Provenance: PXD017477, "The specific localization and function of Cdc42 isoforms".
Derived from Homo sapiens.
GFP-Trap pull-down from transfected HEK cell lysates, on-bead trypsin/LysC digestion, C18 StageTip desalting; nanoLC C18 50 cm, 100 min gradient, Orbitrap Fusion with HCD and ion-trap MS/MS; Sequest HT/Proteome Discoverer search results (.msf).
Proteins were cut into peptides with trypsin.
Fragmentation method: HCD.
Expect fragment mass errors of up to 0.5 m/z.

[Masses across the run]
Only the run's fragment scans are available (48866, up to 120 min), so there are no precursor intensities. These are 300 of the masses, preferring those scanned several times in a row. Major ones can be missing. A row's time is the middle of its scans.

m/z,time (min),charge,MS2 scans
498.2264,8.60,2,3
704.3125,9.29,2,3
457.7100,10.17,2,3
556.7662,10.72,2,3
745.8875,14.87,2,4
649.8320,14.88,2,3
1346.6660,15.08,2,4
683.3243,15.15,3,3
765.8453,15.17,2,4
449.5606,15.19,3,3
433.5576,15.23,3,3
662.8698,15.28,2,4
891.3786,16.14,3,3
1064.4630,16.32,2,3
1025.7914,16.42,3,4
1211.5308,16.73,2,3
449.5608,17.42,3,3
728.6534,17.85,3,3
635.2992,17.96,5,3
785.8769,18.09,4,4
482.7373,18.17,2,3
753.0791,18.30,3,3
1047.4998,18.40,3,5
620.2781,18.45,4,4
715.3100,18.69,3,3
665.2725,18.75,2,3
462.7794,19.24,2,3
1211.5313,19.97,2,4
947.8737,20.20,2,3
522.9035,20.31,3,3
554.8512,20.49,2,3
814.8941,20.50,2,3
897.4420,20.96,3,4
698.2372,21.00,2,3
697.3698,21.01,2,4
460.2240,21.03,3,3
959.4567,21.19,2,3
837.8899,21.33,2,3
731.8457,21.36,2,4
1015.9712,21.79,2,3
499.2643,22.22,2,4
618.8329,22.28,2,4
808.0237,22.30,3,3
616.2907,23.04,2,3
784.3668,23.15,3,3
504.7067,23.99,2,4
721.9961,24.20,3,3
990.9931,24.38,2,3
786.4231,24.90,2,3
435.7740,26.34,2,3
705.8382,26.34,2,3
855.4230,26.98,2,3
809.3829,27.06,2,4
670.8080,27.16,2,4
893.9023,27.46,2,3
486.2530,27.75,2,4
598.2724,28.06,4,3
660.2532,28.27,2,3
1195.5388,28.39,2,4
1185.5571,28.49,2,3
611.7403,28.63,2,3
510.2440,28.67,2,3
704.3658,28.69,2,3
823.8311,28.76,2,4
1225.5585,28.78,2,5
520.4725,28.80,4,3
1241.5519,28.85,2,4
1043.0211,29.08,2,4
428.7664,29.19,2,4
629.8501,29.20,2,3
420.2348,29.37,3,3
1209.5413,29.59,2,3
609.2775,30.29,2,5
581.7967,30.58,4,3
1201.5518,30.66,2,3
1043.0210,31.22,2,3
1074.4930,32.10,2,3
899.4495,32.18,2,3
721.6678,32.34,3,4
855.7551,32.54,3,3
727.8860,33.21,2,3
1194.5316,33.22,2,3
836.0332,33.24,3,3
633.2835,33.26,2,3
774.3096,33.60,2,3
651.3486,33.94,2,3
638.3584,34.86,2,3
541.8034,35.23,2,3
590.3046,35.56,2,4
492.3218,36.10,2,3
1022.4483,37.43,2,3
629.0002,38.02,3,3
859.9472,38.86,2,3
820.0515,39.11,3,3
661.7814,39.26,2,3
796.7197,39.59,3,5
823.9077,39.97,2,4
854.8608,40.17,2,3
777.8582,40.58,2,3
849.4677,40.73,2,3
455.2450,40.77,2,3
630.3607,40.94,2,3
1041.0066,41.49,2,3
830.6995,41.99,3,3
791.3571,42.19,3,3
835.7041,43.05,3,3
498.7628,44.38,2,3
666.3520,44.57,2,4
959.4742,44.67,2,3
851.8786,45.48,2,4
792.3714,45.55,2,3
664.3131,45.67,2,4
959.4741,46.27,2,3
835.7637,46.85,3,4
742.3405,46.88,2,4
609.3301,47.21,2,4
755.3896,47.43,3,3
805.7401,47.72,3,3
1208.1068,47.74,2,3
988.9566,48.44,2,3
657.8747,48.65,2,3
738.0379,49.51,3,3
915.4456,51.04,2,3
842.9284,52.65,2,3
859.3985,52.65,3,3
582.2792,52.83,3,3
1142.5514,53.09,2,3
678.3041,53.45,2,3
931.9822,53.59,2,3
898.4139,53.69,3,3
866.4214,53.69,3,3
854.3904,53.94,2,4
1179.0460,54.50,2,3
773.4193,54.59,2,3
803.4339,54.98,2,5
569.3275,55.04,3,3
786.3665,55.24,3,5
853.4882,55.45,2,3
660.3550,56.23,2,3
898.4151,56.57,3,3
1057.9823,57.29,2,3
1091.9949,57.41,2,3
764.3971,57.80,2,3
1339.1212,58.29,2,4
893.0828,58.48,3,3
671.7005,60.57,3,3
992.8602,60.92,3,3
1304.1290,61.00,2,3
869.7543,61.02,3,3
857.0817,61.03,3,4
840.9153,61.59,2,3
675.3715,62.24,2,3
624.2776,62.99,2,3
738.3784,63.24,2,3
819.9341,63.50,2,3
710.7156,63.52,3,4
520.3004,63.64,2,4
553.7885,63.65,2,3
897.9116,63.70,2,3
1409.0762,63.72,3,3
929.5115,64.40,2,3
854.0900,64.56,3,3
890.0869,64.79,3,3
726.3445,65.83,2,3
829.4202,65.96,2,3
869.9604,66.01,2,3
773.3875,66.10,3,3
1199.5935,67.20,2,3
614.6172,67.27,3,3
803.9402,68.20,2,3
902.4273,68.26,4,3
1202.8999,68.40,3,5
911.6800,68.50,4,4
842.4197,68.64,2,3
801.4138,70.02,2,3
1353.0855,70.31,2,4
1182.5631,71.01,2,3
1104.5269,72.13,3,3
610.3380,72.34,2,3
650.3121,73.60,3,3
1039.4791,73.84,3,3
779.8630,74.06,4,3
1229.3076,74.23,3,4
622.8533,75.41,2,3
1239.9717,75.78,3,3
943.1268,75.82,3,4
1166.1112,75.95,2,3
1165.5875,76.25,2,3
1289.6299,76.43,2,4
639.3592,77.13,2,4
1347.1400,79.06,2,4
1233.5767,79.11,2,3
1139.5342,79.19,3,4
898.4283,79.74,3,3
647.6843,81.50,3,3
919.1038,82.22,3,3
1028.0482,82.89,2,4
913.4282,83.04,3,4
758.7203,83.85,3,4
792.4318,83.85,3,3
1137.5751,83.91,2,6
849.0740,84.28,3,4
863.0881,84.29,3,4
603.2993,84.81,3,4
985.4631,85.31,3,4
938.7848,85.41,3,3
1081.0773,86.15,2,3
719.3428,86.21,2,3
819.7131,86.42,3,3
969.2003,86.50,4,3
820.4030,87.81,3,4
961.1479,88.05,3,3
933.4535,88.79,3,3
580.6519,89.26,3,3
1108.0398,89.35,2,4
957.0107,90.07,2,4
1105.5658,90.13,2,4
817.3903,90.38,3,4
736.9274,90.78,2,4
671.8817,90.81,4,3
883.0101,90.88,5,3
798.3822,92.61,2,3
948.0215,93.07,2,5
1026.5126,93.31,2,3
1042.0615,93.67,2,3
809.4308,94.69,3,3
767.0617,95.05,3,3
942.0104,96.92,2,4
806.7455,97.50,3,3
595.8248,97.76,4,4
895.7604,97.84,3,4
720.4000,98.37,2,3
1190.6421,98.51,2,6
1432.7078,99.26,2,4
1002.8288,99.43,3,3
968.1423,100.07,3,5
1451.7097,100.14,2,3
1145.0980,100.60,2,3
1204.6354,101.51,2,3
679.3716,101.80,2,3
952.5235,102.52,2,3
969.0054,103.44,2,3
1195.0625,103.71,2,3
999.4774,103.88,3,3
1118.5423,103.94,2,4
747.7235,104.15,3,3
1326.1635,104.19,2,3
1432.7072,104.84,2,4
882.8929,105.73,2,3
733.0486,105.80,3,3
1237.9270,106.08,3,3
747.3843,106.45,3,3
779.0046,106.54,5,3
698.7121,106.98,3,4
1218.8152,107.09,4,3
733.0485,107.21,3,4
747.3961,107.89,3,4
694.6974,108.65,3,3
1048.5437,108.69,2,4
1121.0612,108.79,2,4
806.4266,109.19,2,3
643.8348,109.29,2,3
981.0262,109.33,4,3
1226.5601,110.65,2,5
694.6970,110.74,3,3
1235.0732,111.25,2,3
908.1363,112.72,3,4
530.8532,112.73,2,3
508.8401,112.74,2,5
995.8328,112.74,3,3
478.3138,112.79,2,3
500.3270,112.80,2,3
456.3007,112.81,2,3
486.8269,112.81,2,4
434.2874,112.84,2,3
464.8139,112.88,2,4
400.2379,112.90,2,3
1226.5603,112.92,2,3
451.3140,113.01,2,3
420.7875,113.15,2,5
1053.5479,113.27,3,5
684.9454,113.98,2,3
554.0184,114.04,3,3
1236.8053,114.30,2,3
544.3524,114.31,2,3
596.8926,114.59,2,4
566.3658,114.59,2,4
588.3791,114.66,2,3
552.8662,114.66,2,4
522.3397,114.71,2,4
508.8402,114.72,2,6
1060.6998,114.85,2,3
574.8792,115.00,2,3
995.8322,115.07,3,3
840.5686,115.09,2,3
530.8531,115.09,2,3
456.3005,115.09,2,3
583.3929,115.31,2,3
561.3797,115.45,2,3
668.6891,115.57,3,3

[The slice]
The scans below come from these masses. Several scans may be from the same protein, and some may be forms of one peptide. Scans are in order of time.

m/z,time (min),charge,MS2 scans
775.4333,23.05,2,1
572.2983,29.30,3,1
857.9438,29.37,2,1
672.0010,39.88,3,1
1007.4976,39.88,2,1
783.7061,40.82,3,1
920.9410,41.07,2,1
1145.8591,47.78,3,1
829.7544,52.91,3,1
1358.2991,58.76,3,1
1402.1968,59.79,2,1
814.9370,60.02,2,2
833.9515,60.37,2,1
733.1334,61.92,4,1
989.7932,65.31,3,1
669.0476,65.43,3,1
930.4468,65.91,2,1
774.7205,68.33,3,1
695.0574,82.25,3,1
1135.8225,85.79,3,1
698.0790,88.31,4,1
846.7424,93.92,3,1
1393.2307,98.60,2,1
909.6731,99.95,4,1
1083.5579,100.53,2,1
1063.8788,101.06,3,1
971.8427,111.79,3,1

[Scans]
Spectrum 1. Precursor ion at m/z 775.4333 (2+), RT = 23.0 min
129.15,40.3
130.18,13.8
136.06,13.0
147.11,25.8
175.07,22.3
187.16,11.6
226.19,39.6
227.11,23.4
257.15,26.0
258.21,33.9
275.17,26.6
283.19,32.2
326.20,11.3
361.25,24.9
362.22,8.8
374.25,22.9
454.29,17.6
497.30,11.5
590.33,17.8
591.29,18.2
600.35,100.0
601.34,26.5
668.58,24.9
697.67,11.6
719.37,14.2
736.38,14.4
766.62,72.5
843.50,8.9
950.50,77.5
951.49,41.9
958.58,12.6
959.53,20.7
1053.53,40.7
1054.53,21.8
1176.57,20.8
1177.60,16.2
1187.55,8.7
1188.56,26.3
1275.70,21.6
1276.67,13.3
Annotated peaks:
y1-H2O 129.15
y1 147.11
a2 187.16
y2-H2O 257.15
y2 275.17
y3 374.25
b5 497.30
y10^2 591.29
y5 600.35
y5+i 601.34
y12^2 668.58
y13^2 719.37
precursor-H2O^2 766.62
y7 843.50
b9 950.50
b9+i 951.49
y9 1053.53
y9+i 1054.53
b11 1176.57
b11+i 1177.60
b12 1275.70
b12+i 1276.67
Call: ITGPKPLQDPEVQK
Reliability: 99%
Other possibilities: none in contention
Source protein: Rho guanine nucleotide exchange factor 11 (ARHGEF11, O15085)

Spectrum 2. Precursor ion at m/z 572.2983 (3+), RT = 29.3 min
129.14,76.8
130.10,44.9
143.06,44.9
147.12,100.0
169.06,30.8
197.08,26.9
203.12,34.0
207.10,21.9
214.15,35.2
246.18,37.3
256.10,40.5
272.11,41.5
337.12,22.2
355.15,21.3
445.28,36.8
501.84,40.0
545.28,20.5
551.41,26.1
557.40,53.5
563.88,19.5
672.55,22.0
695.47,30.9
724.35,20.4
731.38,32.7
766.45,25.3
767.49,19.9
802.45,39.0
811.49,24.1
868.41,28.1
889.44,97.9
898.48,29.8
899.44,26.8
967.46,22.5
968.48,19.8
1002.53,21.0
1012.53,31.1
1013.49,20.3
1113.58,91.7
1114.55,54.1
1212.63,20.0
Annotated peaks:
y1-H2O 129.14
y1 147.12
b2-NH3 197.08
b2 214.15
y2 246.18
b4-NH3 355.15
y10^2 557.40
y12^2 672.55
y6 724.35
y7 811.49
y8 898.48
y9 1012.53
y9+i 1013.49
y10 1113.58
y10+i 1114.55
y11 1212.63
Call: VNGTMVTNSSHLEVVK
Reliability: 99%
Other possibilities: none in contention
Source protein: Rho guanine nucleotide exchange factor 11 (ARHGEF11, O15085)

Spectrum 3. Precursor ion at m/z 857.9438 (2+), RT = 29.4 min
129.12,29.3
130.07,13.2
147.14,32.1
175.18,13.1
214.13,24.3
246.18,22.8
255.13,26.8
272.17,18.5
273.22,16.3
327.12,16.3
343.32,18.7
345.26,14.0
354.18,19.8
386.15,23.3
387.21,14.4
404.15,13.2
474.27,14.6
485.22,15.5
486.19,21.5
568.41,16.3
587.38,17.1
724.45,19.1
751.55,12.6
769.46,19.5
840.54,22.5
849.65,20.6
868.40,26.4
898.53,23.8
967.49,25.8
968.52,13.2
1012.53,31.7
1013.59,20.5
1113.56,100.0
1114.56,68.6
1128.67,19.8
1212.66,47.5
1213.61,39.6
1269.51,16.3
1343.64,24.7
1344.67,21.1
Same neutral mass as scan 2, in a different charge state and at about the same time. Recurring here: that scan's b2, y1, y2, y6, y8, y9, y10 and y11.
Annotated peaks:
y1-H2O 129.12
y1 147.14
b2 214.13
y2 246.18
y3 345.26
b4-H2O 354.18
y4 474.27
b5-H2O 485.22
b5-NH3 486.19
y5 587.38
y6 724.45
y14^2 751.55
y8 898.53
y9 1012.53
y9+i 1013.59
y10 1113.56
y10+i 1114.56
y11 1212.66
y11+i 1213.61
y12 1343.64
y12+i 1344.67
Call: VNGTMVTNSSHLEVVK
Reliability: 99%
Other possibilities: none in contention
Source protein: Rho guanine nucleotide exchange factor 11 (ARHGEF11, O15085)

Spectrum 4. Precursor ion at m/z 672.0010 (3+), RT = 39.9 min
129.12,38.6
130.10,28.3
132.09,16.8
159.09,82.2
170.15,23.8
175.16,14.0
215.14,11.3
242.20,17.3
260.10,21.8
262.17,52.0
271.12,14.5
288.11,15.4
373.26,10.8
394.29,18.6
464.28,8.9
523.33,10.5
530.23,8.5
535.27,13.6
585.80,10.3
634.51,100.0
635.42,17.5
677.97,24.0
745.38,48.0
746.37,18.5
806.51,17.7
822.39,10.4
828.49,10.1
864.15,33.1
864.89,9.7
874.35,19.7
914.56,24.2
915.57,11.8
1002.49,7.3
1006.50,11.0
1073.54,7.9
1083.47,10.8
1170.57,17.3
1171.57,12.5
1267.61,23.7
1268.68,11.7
Annotated peaks:
imm. W 159.09
y1 175.16
a2 260.10
y2 262.17
b2-NH3 271.12
b2 288.11
y7^2 373.26
y4 464.28
y5 535.27
y11^2 585.80
y12^2 634.51
y13^2 677.97
y7 745.38
y7+i 746.37
y16^2 806.51
y17^2 864.15
y8 874.35
y18^2 914.56
y9 1002.49
y10 1073.54
y11 1170.57
y11+i 1171.57
y12 1267.61
y12+i 1268.68
Call: WTDGSLSPPAKEPLASDSR
Reliability: 99%
Other possibilities: none in contention
Source protein: Rho guanine nucleotide exchange factor 11 (ARHGEF11, O15085)

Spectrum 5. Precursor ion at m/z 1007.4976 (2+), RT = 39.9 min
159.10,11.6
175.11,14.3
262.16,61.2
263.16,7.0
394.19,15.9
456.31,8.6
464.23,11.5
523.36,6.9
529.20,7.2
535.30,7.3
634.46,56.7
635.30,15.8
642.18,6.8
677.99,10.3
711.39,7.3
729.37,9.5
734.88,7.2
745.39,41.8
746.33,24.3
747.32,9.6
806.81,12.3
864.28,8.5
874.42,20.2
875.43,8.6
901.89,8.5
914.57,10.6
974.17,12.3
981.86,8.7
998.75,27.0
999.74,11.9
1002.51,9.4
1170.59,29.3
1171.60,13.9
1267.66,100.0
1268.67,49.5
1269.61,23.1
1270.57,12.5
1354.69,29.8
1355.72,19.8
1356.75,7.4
The same neutral mass as scan 4, at another charge and at about the same time. The peaks in common include that scan's y8, y9, y11, y12, y12^2, y13^2, y17^2 and y18^2.
Annotated peaks:
y1 175.11
y2 262.16
y4 464.23
b5-H2O 529.20
y5 535.30
y12^2 634.46
b6-H2O 642.18
y13^2 677.99
b7-H2O 729.37
y14^2 734.88
y7 745.39
y7+i 746.33
b7 747.32
y17^2 864.28
y8 874.42
y8+i 875.43
y18^2 914.57
precursor-H2O^2 998.75
y9 1002.51
y11 1170.59
y11+i 1171.60
y12 1267.66
y12+i 1268.67
y13 1354.69
y13+i 1355.72
Call: WTDGSLSPPAKEPLASDSR
Reliability: 99%
Other possibilities: none in contention
Source protein: Rho guanine nucleotide exchange factor 11 (ARHGEF11, O15085)

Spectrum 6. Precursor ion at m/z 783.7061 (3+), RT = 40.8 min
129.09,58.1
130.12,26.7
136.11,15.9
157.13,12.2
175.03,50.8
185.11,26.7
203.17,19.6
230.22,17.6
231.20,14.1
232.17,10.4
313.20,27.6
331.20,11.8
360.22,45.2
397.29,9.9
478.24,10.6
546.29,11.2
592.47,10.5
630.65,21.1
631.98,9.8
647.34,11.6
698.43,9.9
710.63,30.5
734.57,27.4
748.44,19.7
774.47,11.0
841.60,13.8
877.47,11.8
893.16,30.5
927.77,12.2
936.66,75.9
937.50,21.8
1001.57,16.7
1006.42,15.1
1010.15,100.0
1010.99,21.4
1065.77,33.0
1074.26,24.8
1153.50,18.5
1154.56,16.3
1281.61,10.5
Annotated peaks:
y1-H2O 129.09
a2 175.03
b2-H2O 185.11
b2 203.17
b3-H2O 313.20
b3 331.20
y3 360.22
b4 478.24
y5 546.29
y6 647.34
y13^2 734.57
y7 748.44
y15^2 841.60
y8 877.47
y16^2 893.16
y17^2 936.66
y9 1006.42
y18^2 1010.15
y19^2 1074.26
y10 1153.50
y10+i 1154.56
y11 1281.61
Call: TTQFSCTLGEKFEETTADGRK
Reliability: 90%
Other possibilities: none in contention
Source protein: Fatty acid-binding protein 5 (FABP5, Q01469)

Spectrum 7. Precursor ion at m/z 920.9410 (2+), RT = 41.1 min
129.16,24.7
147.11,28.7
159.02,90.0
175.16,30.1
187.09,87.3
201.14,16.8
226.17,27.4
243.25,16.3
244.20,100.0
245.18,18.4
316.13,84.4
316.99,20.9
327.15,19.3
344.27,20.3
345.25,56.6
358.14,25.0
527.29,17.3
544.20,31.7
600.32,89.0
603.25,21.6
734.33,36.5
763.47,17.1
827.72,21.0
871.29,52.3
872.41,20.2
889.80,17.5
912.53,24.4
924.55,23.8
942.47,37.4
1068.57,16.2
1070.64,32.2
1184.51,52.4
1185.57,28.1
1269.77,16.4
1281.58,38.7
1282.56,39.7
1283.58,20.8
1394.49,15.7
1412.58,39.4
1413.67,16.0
Annotated peaks:
y1-H2O 129.16
y1 147.11
a2 159.02
b2 187.09
y2-H2O 226.17
y2 244.20
b3 316.13
y3-H2O 327.15
y3 345.25
b5 544.20
y5 603.25
y6 734.33
y13^2 763.47
y7 871.29
y7+i 872.41
y8 942.47
y9 1070.64
y10 1184.51
y10+i 1185.57
y12 1412.58
y12+i 1413.67
Call: SVELDLNQAHMEETPK
Reliability: 99%
Other possibilities: none in contention
Source protein: Maternal embryonic leucine zipper kinase (MELK, Q14680)

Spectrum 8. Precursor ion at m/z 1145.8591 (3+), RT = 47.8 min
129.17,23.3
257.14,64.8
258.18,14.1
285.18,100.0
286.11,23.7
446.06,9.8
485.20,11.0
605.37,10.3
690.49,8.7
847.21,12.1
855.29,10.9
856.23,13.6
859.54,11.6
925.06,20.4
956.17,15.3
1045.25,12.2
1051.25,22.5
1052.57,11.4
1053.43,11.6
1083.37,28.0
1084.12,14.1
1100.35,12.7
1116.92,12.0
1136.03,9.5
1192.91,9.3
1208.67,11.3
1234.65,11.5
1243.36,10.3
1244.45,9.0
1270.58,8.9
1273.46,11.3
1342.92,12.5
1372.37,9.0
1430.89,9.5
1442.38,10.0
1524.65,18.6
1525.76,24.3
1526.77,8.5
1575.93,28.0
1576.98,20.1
Annotated peaks:
y1-H2O 129.17
a2 257.14
b2 285.18
b18^2 956.17
y30^3 1051.25
b9 1052.57
y11 1243.36
y11+i 1244.45
y24^2 1273.46
y14 1524.65
a14 1525.76
y30^2 1575.93
Call: HFPEAGIHYPDSTTGDGKPLATDYNGNCSLEK via the M+1 peak
Reliability: 70%
Other possibilities: none in contention
Source protein: NADH dehydrogenase [ubiquinone] 1 alpha subcomplex subunit 10, mitochondrial (NDUFA10, O95299), if the peptide is right

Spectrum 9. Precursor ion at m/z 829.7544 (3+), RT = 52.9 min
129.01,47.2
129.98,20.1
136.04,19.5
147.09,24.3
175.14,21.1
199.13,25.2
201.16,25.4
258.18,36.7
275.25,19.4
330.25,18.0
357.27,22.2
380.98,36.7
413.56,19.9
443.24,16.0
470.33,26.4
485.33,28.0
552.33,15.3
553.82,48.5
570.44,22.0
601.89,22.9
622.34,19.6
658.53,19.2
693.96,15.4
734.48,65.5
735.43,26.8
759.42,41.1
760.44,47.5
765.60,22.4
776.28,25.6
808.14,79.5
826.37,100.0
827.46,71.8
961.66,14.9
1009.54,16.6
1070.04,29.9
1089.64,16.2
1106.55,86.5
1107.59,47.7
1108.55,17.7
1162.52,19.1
Annotated peaks:
y1-H2O 129.01
y1 147.09
y2 275.25
b10^3 380.98
b7^2 413.56
b8^2 470.33
y9^2 553.82
b10^2 570.44
y5 622.34
y6 759.42
b7 826.37
y8 1009.54
y9 1106.55
y9+i 1107.59
b20-NH3^2 or b20-H2O^2 1162.52
Call: HRLVNAC[+31.9898]LAEELPHIHAFEQK
Reliability: 35%
Other possibilities: none in contention
Source protein: BolA-like protein 2 (BOLA2, Q9H3K6), if the peptide is right

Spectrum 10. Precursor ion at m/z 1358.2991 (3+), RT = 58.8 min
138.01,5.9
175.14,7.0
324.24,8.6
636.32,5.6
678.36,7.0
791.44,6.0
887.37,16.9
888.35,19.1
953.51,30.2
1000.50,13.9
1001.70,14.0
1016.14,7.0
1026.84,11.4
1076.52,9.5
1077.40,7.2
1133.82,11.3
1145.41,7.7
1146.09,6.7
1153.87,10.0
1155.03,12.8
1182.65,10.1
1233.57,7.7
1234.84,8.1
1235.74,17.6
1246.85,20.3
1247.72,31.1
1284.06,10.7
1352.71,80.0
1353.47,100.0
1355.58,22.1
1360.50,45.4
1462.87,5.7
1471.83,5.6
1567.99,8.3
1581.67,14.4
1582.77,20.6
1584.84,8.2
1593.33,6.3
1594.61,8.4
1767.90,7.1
Annotated peaks:
y1 175.14
y13^2 678.36
y9 887.37
b9-H2O 888.35
y10 1000.50
y19^2 1026.84
y21^2 1133.82
b21^2 1153.87
y32^3 1155.03
y23^2 1234.84
b23^2 1246.85
y13 1355.58
b13-NH3 1360.50
y27^2 1462.87
y15 1581.67
y17 1767.90
Call: EPAQQGPTPSRVELDDSDVFHGEPEPEELPGGTGSQQR
Reliability: 90%
Other possibilities: none in contention
Source protein: Rho guanine nucleotide exchange factor 11 (ARHGEF11, O15085)

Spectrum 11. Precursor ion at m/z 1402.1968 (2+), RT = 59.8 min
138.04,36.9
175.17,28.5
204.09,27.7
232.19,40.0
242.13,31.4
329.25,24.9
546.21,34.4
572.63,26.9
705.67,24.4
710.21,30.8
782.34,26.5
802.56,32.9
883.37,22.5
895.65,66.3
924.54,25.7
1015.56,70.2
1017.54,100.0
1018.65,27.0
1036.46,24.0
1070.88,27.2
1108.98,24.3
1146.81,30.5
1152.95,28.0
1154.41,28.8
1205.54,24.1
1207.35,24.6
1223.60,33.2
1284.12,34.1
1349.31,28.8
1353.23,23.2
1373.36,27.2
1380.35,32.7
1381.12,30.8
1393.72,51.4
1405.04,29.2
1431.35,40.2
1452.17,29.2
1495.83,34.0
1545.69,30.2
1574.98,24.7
Annotated peaks:
y1 175.17
y2 232.19
b2 242.13
y14^2 782.34
b9-NH3 883.37
b10 1015.56
y9 1017.54
y9+i 1018.65
y22^2 1152.95
b12-H2O 1223.60
Call: IQQETGGSVDILPLYGDTSQRPSEGR
Reliability: 90%
Other possibilities: none in contention
Source protein: a variant or close relative of Rho guanine nucleotide exchange factor 11 (ARHGEF11, O15085)

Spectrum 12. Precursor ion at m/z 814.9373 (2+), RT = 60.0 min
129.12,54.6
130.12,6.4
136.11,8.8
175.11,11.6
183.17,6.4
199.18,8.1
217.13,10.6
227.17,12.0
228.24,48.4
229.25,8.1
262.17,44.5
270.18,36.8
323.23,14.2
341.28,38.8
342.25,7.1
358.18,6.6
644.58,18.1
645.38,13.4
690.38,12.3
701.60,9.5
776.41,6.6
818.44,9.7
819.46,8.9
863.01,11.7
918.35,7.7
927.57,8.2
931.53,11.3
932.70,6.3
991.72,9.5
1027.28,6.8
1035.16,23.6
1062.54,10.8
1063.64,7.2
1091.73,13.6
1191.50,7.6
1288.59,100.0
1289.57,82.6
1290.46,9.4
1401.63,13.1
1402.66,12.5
Annotated peaks:
y1 175.11
b2 228.24
y2 262.17
b3-H2O 323.23
b3 341.28
y6 690.38
y12^2 701.60
y7 818.44
y8 931.53
y8+i 932.70
y9 1062.54
y9+i 1063.64
y10 1191.50
y11 1288.59
y11+i 1289.57
y12 1401.63
y12+i 1402.66
Call: VKIPEMLQAEIDSR
Reliability: 99%
Other possibilities: none in contention
Source protein: Rho guanine nucleotide exchange factor 11 (ARHGEF11, O15085)

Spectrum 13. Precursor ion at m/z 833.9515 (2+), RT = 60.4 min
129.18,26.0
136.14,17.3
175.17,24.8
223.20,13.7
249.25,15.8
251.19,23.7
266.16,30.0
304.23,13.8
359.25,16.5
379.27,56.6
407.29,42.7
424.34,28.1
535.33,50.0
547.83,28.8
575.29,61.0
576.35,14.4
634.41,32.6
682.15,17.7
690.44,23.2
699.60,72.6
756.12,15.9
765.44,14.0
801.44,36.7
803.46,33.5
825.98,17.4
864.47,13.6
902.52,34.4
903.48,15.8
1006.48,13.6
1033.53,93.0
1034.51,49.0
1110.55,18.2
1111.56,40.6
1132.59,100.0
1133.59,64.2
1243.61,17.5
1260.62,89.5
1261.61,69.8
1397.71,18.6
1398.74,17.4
Annotated peaks:
a2 129.18
y1 175.17
y3 359.25
a4 379.27
b4 407.29
b5 535.33
y5 575.29
y5+i 576.35
b6 634.41
y6 690.44
y12^2 699.60
y13^2 756.12
b7 765.44
y7 803.46
b8 864.47
y8 902.52
y8+i 903.48
y9 1033.53
y9+i 1034.51
y10 1132.59
y10+i 1133.59
y11-NH3 1243.61
y11 1260.62
y11+i 1261.61
y12 1397.71
y12+i 1398.74
Call: GVLHQVMVLDSEALR
Reliability: 99%
Other possibilities: none in contention
Source protein: DnaJ homolog subfamily C member 11 (DNAJC11, Q9NVH1)

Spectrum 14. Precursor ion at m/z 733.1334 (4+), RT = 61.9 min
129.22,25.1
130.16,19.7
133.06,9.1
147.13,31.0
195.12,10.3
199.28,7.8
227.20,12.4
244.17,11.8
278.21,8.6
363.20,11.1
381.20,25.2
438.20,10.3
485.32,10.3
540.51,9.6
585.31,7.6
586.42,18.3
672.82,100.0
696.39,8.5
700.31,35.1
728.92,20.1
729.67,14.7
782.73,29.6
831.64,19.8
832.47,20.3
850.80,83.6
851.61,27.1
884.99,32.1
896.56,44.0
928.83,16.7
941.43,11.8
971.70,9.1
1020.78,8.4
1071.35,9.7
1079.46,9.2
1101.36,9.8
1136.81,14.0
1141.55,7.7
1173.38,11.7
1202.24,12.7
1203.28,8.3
Annotated peaks:
y1-H2O 129.22
y1 147.13
b2-NH3 227.20
b2 244.17
y2 278.21
b3-H2O 363.20
b3 381.20
b4 438.20
b5 585.31
precursor-H2O^4 728.92
y23^3 782.73
y24^3 or b24-H2O^3 831.64
y25^3 850.80
b26^3 884.99
y26^3 896.56
b27^3 928.83
y20^2 1020.78
y21^2 1071.35
y23^2 1173.38
Call: DQHGFGFTVSGDRIVLVQSVRPGGAAMK
Reliability: 90%
Other possibilities: none in contention
Source protein: Rho guanine nucleotide exchange factor 11 (ARHGEF11, O15085)

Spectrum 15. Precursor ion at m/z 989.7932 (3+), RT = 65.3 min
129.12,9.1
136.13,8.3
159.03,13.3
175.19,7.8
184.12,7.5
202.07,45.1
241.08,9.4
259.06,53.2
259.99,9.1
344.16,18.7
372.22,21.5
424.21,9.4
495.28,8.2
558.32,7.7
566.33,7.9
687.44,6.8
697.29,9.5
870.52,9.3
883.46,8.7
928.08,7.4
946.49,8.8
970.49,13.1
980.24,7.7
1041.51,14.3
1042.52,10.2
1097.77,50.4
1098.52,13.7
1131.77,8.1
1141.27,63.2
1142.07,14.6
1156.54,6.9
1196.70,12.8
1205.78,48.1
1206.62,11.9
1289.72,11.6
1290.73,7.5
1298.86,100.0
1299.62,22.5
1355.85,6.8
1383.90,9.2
Annotated peaks:
y1-H2O 129.12
imm. Y 136.13
imm. W 159.03
b2 202.07
b3-H2O 241.08
b3 259.06
a4 or b6^2 344.16
b4 372.22
y4 424.21
y5 495.28
b5 558.32
y6 566.33
b6 687.44
y17^2 870.52
y9 883.46
y18^2 928.08
y10 970.49
y11 1041.51
y11+i 1042.52
y21^2 1097.77
y22^2 1141.27
y12 1156.54
y23-H2O^2 1196.70
y23^2 1205.78
y24-H2O^2 1289.72
y24^2 1298.86
y26^2 1383.90
Call: NSGIWESPELDRNLAEDASSTEAAGGYK
Reliability: 99%
Other possibilities: none in contention
Source protein: Rho guanine nucleotide exchange factor 11 (ARHGEF11, O15085)

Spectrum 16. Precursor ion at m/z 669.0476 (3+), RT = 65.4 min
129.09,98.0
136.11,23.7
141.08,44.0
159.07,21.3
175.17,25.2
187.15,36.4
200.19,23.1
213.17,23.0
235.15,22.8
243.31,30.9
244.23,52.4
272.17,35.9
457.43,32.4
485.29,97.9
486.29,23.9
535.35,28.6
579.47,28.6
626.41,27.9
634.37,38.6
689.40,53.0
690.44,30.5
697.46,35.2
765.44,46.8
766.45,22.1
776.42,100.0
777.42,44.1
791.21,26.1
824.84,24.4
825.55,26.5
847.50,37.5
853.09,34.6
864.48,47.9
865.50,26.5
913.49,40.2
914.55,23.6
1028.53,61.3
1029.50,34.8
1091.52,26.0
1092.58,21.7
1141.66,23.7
Compared with scan 13, the neutral mass is about 338.23 Da heavier. The peaks in common include that scan's b5, b6, b7 and b8. Shifted by that mass: scan 13's y3 to 697.46 (y6 here), y5 to 913.49 (y8 here), y6 to 1028.53 (y9 here), y7 to 1141.66 (y10 here).
Annotated peaks:
a2 or y1-H2O 129.09
y2 244.23
y8^2 457.43
b5 535.35
y15^3 579.47
y5 626.41
b6 634.37
y6 697.46
b7 765.44
b7+i 766.45
b15^2 824.84
b8 864.48
b8+i 865.50
y8 913.49
y8+i 914.55
y9 1028.53
y9+i 1029.50
y10 1141.66
Call: GVLHQVMVLDSEALRIPK
Reliability: 99%
Other possibilities: none in contention
Source protein: DnaJ homolog subfamily C member 11 (DNAJC11, Q9NVH1)

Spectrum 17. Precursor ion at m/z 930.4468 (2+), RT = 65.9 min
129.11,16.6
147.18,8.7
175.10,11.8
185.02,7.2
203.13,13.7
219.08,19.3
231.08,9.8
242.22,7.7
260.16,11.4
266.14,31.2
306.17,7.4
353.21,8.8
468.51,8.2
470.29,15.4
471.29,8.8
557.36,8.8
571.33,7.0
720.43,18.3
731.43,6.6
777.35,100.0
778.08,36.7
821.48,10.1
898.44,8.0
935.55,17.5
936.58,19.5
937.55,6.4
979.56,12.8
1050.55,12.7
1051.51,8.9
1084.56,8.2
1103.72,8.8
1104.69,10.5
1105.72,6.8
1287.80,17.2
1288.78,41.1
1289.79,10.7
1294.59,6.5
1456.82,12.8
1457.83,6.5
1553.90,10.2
Annotated peaks:
y1-H2O 129.11
y1 147.18
y2-H2O 242.22
a3 or y2 260.16
y6 720.43
y15-H2O^2 778.08
y7 821.48
y9 979.56
y10 1050.55
y10+i 1051.51
Call: LSSFSCGQASATPFTDIK
Reliability: 90%
Other possibilities: none in contention
Source protein: Maternal embryonic leucine zipper kinase (MELK, Q14680)

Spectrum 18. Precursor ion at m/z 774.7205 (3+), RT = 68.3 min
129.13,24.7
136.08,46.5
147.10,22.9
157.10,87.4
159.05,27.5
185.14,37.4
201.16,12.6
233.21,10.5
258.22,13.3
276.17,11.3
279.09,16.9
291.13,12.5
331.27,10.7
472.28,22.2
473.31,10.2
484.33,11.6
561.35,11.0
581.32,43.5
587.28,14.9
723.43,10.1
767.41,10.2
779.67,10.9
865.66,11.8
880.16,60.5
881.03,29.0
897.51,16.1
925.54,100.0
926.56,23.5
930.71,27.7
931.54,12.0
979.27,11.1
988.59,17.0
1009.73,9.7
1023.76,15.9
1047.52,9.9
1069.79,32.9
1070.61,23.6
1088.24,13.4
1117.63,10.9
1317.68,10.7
Annotated peaks:
y1-H2O 129.13
imm. Y 136.08
y1 147.10
a2 157.10
imm. W 159.05
b2 185.14
y3 331.27
y5 587.28
y12^2 723.43
y15^2 880.16
y16^2 930.71
y18^2 1069.79
y9 1117.63
y11 1317.68
Call: AIYDTPCIQAESEKWQQALK
Reliability: 90%
Other possibilities: none in contention
Source protein: 26S proteasome non-ATPase regulatory subunit 12 (PSMD12, O00232)

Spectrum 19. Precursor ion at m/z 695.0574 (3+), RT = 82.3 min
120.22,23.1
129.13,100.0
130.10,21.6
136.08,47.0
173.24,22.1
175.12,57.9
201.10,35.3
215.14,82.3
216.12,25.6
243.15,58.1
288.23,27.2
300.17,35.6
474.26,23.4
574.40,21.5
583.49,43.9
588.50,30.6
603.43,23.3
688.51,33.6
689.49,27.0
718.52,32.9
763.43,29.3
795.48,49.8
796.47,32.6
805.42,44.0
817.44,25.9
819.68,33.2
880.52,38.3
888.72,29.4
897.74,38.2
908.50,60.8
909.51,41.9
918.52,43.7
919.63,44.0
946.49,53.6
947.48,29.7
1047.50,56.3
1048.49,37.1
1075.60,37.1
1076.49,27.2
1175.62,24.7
Annotated peaks:
b2^2 136.08
y1 175.12
b10-H2O^2 574.40
b10^2 583.49
y10^2 588.50
y5 603.43
y6 718.52
b7 795.48
b7+i 796.47
y7 805.42
b8 908.50
b8+i 909.51
y8 918.52
b16^2 919.63
y9 1047.50
y9+i 1048.49
y10 1175.62
Call: LREEGPIIKEISDLMLAR
Reliability: 99%
Other possibilities: none in contention
Source protein: Rho guanine nucleotide exchange factor 11 (ARHGEF11, O15085)

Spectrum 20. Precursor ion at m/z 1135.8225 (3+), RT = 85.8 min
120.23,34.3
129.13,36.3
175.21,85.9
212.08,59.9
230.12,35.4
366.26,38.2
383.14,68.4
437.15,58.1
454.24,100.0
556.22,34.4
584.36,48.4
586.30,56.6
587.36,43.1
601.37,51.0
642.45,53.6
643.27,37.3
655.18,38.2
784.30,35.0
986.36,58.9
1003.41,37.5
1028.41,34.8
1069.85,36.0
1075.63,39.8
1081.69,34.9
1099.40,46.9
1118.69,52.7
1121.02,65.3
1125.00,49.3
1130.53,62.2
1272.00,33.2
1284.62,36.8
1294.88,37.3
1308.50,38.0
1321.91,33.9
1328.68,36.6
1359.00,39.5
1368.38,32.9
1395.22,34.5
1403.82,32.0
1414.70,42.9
Annotated peaks: -
Call: unassigned

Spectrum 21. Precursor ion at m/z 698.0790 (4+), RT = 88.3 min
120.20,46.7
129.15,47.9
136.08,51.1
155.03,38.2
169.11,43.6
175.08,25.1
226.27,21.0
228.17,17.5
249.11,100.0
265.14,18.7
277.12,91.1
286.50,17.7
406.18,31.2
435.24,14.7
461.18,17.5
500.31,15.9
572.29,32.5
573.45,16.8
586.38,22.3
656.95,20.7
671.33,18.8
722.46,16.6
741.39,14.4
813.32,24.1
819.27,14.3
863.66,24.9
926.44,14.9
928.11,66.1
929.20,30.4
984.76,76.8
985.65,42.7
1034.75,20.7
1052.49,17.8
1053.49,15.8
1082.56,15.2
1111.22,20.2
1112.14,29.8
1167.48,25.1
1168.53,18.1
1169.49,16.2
Annotated peaks:
imm. F 120.20
imm. Y 136.08
y1 175.08
a2 249.11
b2 277.12
b3 406.18
y3 435.24
y4 572.29
y16^3 656.95
y5 671.33
y19^3 741.39
y14^2 863.66
y15^2 928.11
y16^2 984.76
y8 1052.49
y18^2 1082.56
y19^2 1111.22
y9 or b10 1167.48
Call: FEEYGPVIECDIVKDYAFVHMER
Reliability: 90%
Other possibilities: none in contention
Source protein: RNA-binding protein 4 (RBM4, Q9BWF3) (or a close relative)

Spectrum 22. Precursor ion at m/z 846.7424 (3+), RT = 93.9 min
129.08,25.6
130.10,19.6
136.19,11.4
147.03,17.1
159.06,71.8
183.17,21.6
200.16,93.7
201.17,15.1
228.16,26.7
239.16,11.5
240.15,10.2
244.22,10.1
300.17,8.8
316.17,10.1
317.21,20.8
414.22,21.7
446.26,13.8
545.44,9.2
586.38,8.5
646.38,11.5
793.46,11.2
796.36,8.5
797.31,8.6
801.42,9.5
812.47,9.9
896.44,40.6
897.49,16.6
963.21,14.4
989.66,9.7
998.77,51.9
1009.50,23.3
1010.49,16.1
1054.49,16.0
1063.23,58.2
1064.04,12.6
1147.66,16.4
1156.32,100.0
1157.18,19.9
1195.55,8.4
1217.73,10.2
Annotated peaks:
y1-H2O 129.08
y1 147.03
imm. W 159.06
a2 200.16
b2 228.16
y3-NH3 300.17
y3 317.21
b3 414.22
y4 446.26
y5 545.44
y6 646.38
y7 793.46
y8 896.44
y8+i 897.49
y16^2 963.21
y17-H2O^2 989.66
y17^2 998.77
y9 1009.50
y9+i 1010.49
y18-NH3^2 or y18-H2O^2 1054.49
y18^2 1063.23
y19^2 1156.32
y10 1195.55
Call: NLWEANDRNETWLCFTVEGIK
Reliability: 90%
Other possibilities: none in contention
Source protein: DNA dC->dU-editing enzyme APOBEC-3C (APOBEC3C, Q9NRW3)

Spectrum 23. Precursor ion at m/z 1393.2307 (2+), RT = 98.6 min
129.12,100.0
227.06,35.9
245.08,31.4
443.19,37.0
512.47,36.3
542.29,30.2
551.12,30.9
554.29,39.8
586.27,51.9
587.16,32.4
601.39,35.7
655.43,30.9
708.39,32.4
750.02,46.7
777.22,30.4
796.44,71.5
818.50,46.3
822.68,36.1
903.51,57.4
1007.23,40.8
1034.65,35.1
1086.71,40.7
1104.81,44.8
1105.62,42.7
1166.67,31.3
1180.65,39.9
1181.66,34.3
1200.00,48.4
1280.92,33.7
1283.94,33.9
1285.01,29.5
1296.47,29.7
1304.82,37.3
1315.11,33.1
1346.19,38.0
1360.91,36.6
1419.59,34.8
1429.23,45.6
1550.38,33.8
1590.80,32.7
Annotated peaks:
b5 443.19
b6 542.29
y6 708.39
b8 818.50
y10 1104.81
y12 1304.82
y13 1419.59
Call: AADKGVYIIGSSGFDSIPADLGVIYTR
Reliability: 90%
Other possibilities: none in contention
Source protein: Saccharopine dehydrogenase-like oxidoreductase (SCCPDH, Q8NBX0)

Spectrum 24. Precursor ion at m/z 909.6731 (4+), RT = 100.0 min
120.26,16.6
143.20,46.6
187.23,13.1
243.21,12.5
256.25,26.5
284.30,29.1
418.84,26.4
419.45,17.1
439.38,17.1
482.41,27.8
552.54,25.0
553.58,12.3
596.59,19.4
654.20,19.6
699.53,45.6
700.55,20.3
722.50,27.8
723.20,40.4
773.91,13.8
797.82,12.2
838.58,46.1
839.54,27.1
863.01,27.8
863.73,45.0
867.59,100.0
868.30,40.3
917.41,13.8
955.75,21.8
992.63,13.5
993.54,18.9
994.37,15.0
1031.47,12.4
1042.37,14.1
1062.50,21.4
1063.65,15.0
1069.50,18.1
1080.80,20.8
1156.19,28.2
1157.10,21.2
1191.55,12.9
Annotated peaks: -
Call: none found

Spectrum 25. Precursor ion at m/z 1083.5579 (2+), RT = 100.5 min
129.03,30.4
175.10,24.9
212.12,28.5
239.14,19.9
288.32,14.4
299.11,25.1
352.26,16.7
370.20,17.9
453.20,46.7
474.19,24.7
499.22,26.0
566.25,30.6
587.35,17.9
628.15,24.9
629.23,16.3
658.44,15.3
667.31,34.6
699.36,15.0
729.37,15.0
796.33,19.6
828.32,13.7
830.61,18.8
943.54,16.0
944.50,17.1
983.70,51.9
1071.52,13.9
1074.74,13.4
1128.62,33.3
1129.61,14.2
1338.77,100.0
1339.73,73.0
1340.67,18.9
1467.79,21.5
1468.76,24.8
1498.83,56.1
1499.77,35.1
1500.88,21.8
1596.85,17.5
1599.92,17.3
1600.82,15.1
Annotated peaks:
y1 175.10
y2 288.32
y4 474.19
b5 499.22
y5 587.35
y6 658.44
b7 699.36
y7 729.37
b8 828.32
y8 830.61
y9 943.54
y19^2 983.70
y10 1071.52
precursor-H2O^2 1074.74
y11 1128.62
y11+i 1129.61
y13 1338.77
y13+i 1339.73
y14 1467.79
y15 1596.85
Call: AEPNSAEEPLGQLTAALGELR
Reliability: 99%
Other possibilities: none in contention
Source protein: Fanconi anemia group A protein (FANCA, O15360)

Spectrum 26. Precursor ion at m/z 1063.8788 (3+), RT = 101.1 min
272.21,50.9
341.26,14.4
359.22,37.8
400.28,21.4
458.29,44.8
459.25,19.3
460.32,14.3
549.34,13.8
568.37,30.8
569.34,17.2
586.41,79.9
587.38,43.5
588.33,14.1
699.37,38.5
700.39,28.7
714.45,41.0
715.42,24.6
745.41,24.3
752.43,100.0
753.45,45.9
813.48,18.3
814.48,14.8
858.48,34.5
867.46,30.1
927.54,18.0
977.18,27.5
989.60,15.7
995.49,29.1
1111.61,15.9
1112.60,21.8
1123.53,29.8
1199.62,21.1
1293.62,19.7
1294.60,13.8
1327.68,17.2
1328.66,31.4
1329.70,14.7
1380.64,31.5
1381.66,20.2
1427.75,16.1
Annotated peaks:
y2 272.21
y4 400.28
b6 549.34
y6 568.37
b8-H2O 745.41
y8 752.43
y8+i 753.45
b9-H2O 858.48
y9 867.46
y19-H2O^2 927.54
b21^2 977.18
b10 989.60
y10 995.49
y11 1123.53
y13 1293.62
y13+i 1294.60
y14 1380.64
y14+i 1381.66
Call: SGAYVALTLLGSSPSSM(ox)GISGLQQDPSPAGAPR via the M+1 peak
Reliability: 90%
Other possibilities: none in contention
Source protein: Rho guanine nucleotide exchange factor 11 (ARHGEF11, O15085)

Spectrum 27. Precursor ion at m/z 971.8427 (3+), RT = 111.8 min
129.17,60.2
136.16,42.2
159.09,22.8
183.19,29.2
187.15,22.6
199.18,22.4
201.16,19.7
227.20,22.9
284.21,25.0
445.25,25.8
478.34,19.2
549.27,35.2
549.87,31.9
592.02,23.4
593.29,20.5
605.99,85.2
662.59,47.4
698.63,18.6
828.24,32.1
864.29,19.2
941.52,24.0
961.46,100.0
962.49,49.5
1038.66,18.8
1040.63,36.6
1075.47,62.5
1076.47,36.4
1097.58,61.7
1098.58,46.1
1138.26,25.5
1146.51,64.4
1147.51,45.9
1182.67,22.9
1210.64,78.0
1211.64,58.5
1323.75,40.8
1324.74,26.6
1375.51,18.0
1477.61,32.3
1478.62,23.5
Annotated peaks:
y1-H2O 129.17
y2-NH3 201.16
y4 478.34
b11^2 549.27
y5 593.29
b12^2 605.99
b13^2 662.59
b16^2 828.24
y8 864.29
b9 941.52
y9 961.46
y9+i 962.49
b10 1040.63
y10 1075.47
y10+i 1076.47
b11 1097.58
b11+i 1098.58
y22^2 1138.26
y11 1146.51
y11+i 1147.51
a12 1182.67
b12 1210.64
b12+i 1211.64
b13 1323.75
b13+i 1324.74
b27-H2O^2 or b27-NH3^2 1375.51
y14 1477.61
y14+i 1478.62
Call: LGRPTLSSEVGIIICDIANPASLDEMAK
Reliability: 90%
Other possibilities: none in contention
Source protein: Saccharopine dehydrogenase-like oxidoreductase (SCCPDH, Q8NBX0)

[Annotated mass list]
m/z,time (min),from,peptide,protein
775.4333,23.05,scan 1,ITGPKPLQDPEVQK,ARHGEF11
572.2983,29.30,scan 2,VNGTMVTNSSHLEVVK,ARHGEF11
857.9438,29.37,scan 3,VNGTMVTNSSHLEVVK,ARHGEF11
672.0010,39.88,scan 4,WTDGSLSPPAKEPLASDSR,ARHGEF11
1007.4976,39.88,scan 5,WTDGSLSPPAKEPLASDSR,ARHGEF11
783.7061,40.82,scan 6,TTQFSCTLGEKFEETTADGRK,FABP5
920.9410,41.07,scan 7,SVELDLNQAHMEETPK,MELK
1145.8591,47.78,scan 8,HFPEAGIHYPDSTTGDGKPLATDYNGNCSLEK via the M+1 peak (uncertain),"NDUFA10, if the peptide is right"
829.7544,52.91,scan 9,HRLVNAC[+31.9898]LAEELPHIHAFEQK (only a guess),"BOLA2, if the peptide is right"
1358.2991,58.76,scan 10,EPAQQGPTPSRVELDDSDVFHGEPEPEELPGGTGSQQR,ARHGEF11
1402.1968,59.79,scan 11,IQQETGGSVDILPLYGDTSQRPSEGR,a variant or close relative of ARHGEF11
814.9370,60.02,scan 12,VKIPEMLQAEIDSR,ARHGEF11
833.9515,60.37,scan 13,GVLHQVMVLDSEALR,DNAJC11
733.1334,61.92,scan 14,DQHGFGFTVSGDRIVLVQSVRPGGAAMK,ARHGEF11
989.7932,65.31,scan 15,NSGIWESPELDRNLAEDASSTEAAGGYK,ARHGEF11
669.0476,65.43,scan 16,GVLHQVMVLDSEALRIPK,DNAJC11
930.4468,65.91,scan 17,LSSFSCGQASATPFTDIK,MELK
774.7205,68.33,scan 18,AIYDTPCIQAESEKWQQALK,PSMD12
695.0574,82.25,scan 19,LREEGPIIKEISDLMLAR,ARHGEF11
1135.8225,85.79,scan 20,unknown,-
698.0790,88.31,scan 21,FEEYGPVIECDIVKDYAFVHMER,RBM4 (or a close relative)
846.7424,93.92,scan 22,NLWEANDRNETWLCFTVEGIK,APOBEC3C
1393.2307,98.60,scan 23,AADKGVYIIGSSGFDSIPADLGVIYTR,SCCPDH
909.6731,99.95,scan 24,unknown,-
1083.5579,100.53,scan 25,AEPNSAEEPLGQLTAALGELR,FANCA
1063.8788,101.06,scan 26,SGAYVALTLLGSSPSSM(ox)GISGLQQDPSPAGAPR via the M+1 peak,ARHGEF11
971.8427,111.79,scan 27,LGRPTLSSEVGIIICDIANPASLDEMAK,SCCPDH

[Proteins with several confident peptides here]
- Scans 1, 2, 3, 4, 5, 10, 11, 12, 14, 15, 19 and 26: 10 peptides of Rho guanine nucleotide exchange factor 11 (ARHGEF11, O15085) or of its close relatives.
- Scans 7 and 17: 2 peptides of Maternal embryonic leucine zipper kinase (MELK, Q14680). These scans cover residues 334-351 and 505-520 of its 651 residues.
- Scans 13 and 16: 2 peptides of DnaJ homolog subfamily C member 11 (DNAJC11, Q9NVH1). These scans cover residues 533-550 of its 559 residues.
- Scans 23 and 27: 2 peptides of Saccharopine dehydrogenase-like oxidoreductase (SCCPDH, Q8NBX0). These scans cover residues 63-90 and 141-167 of its 429 residues.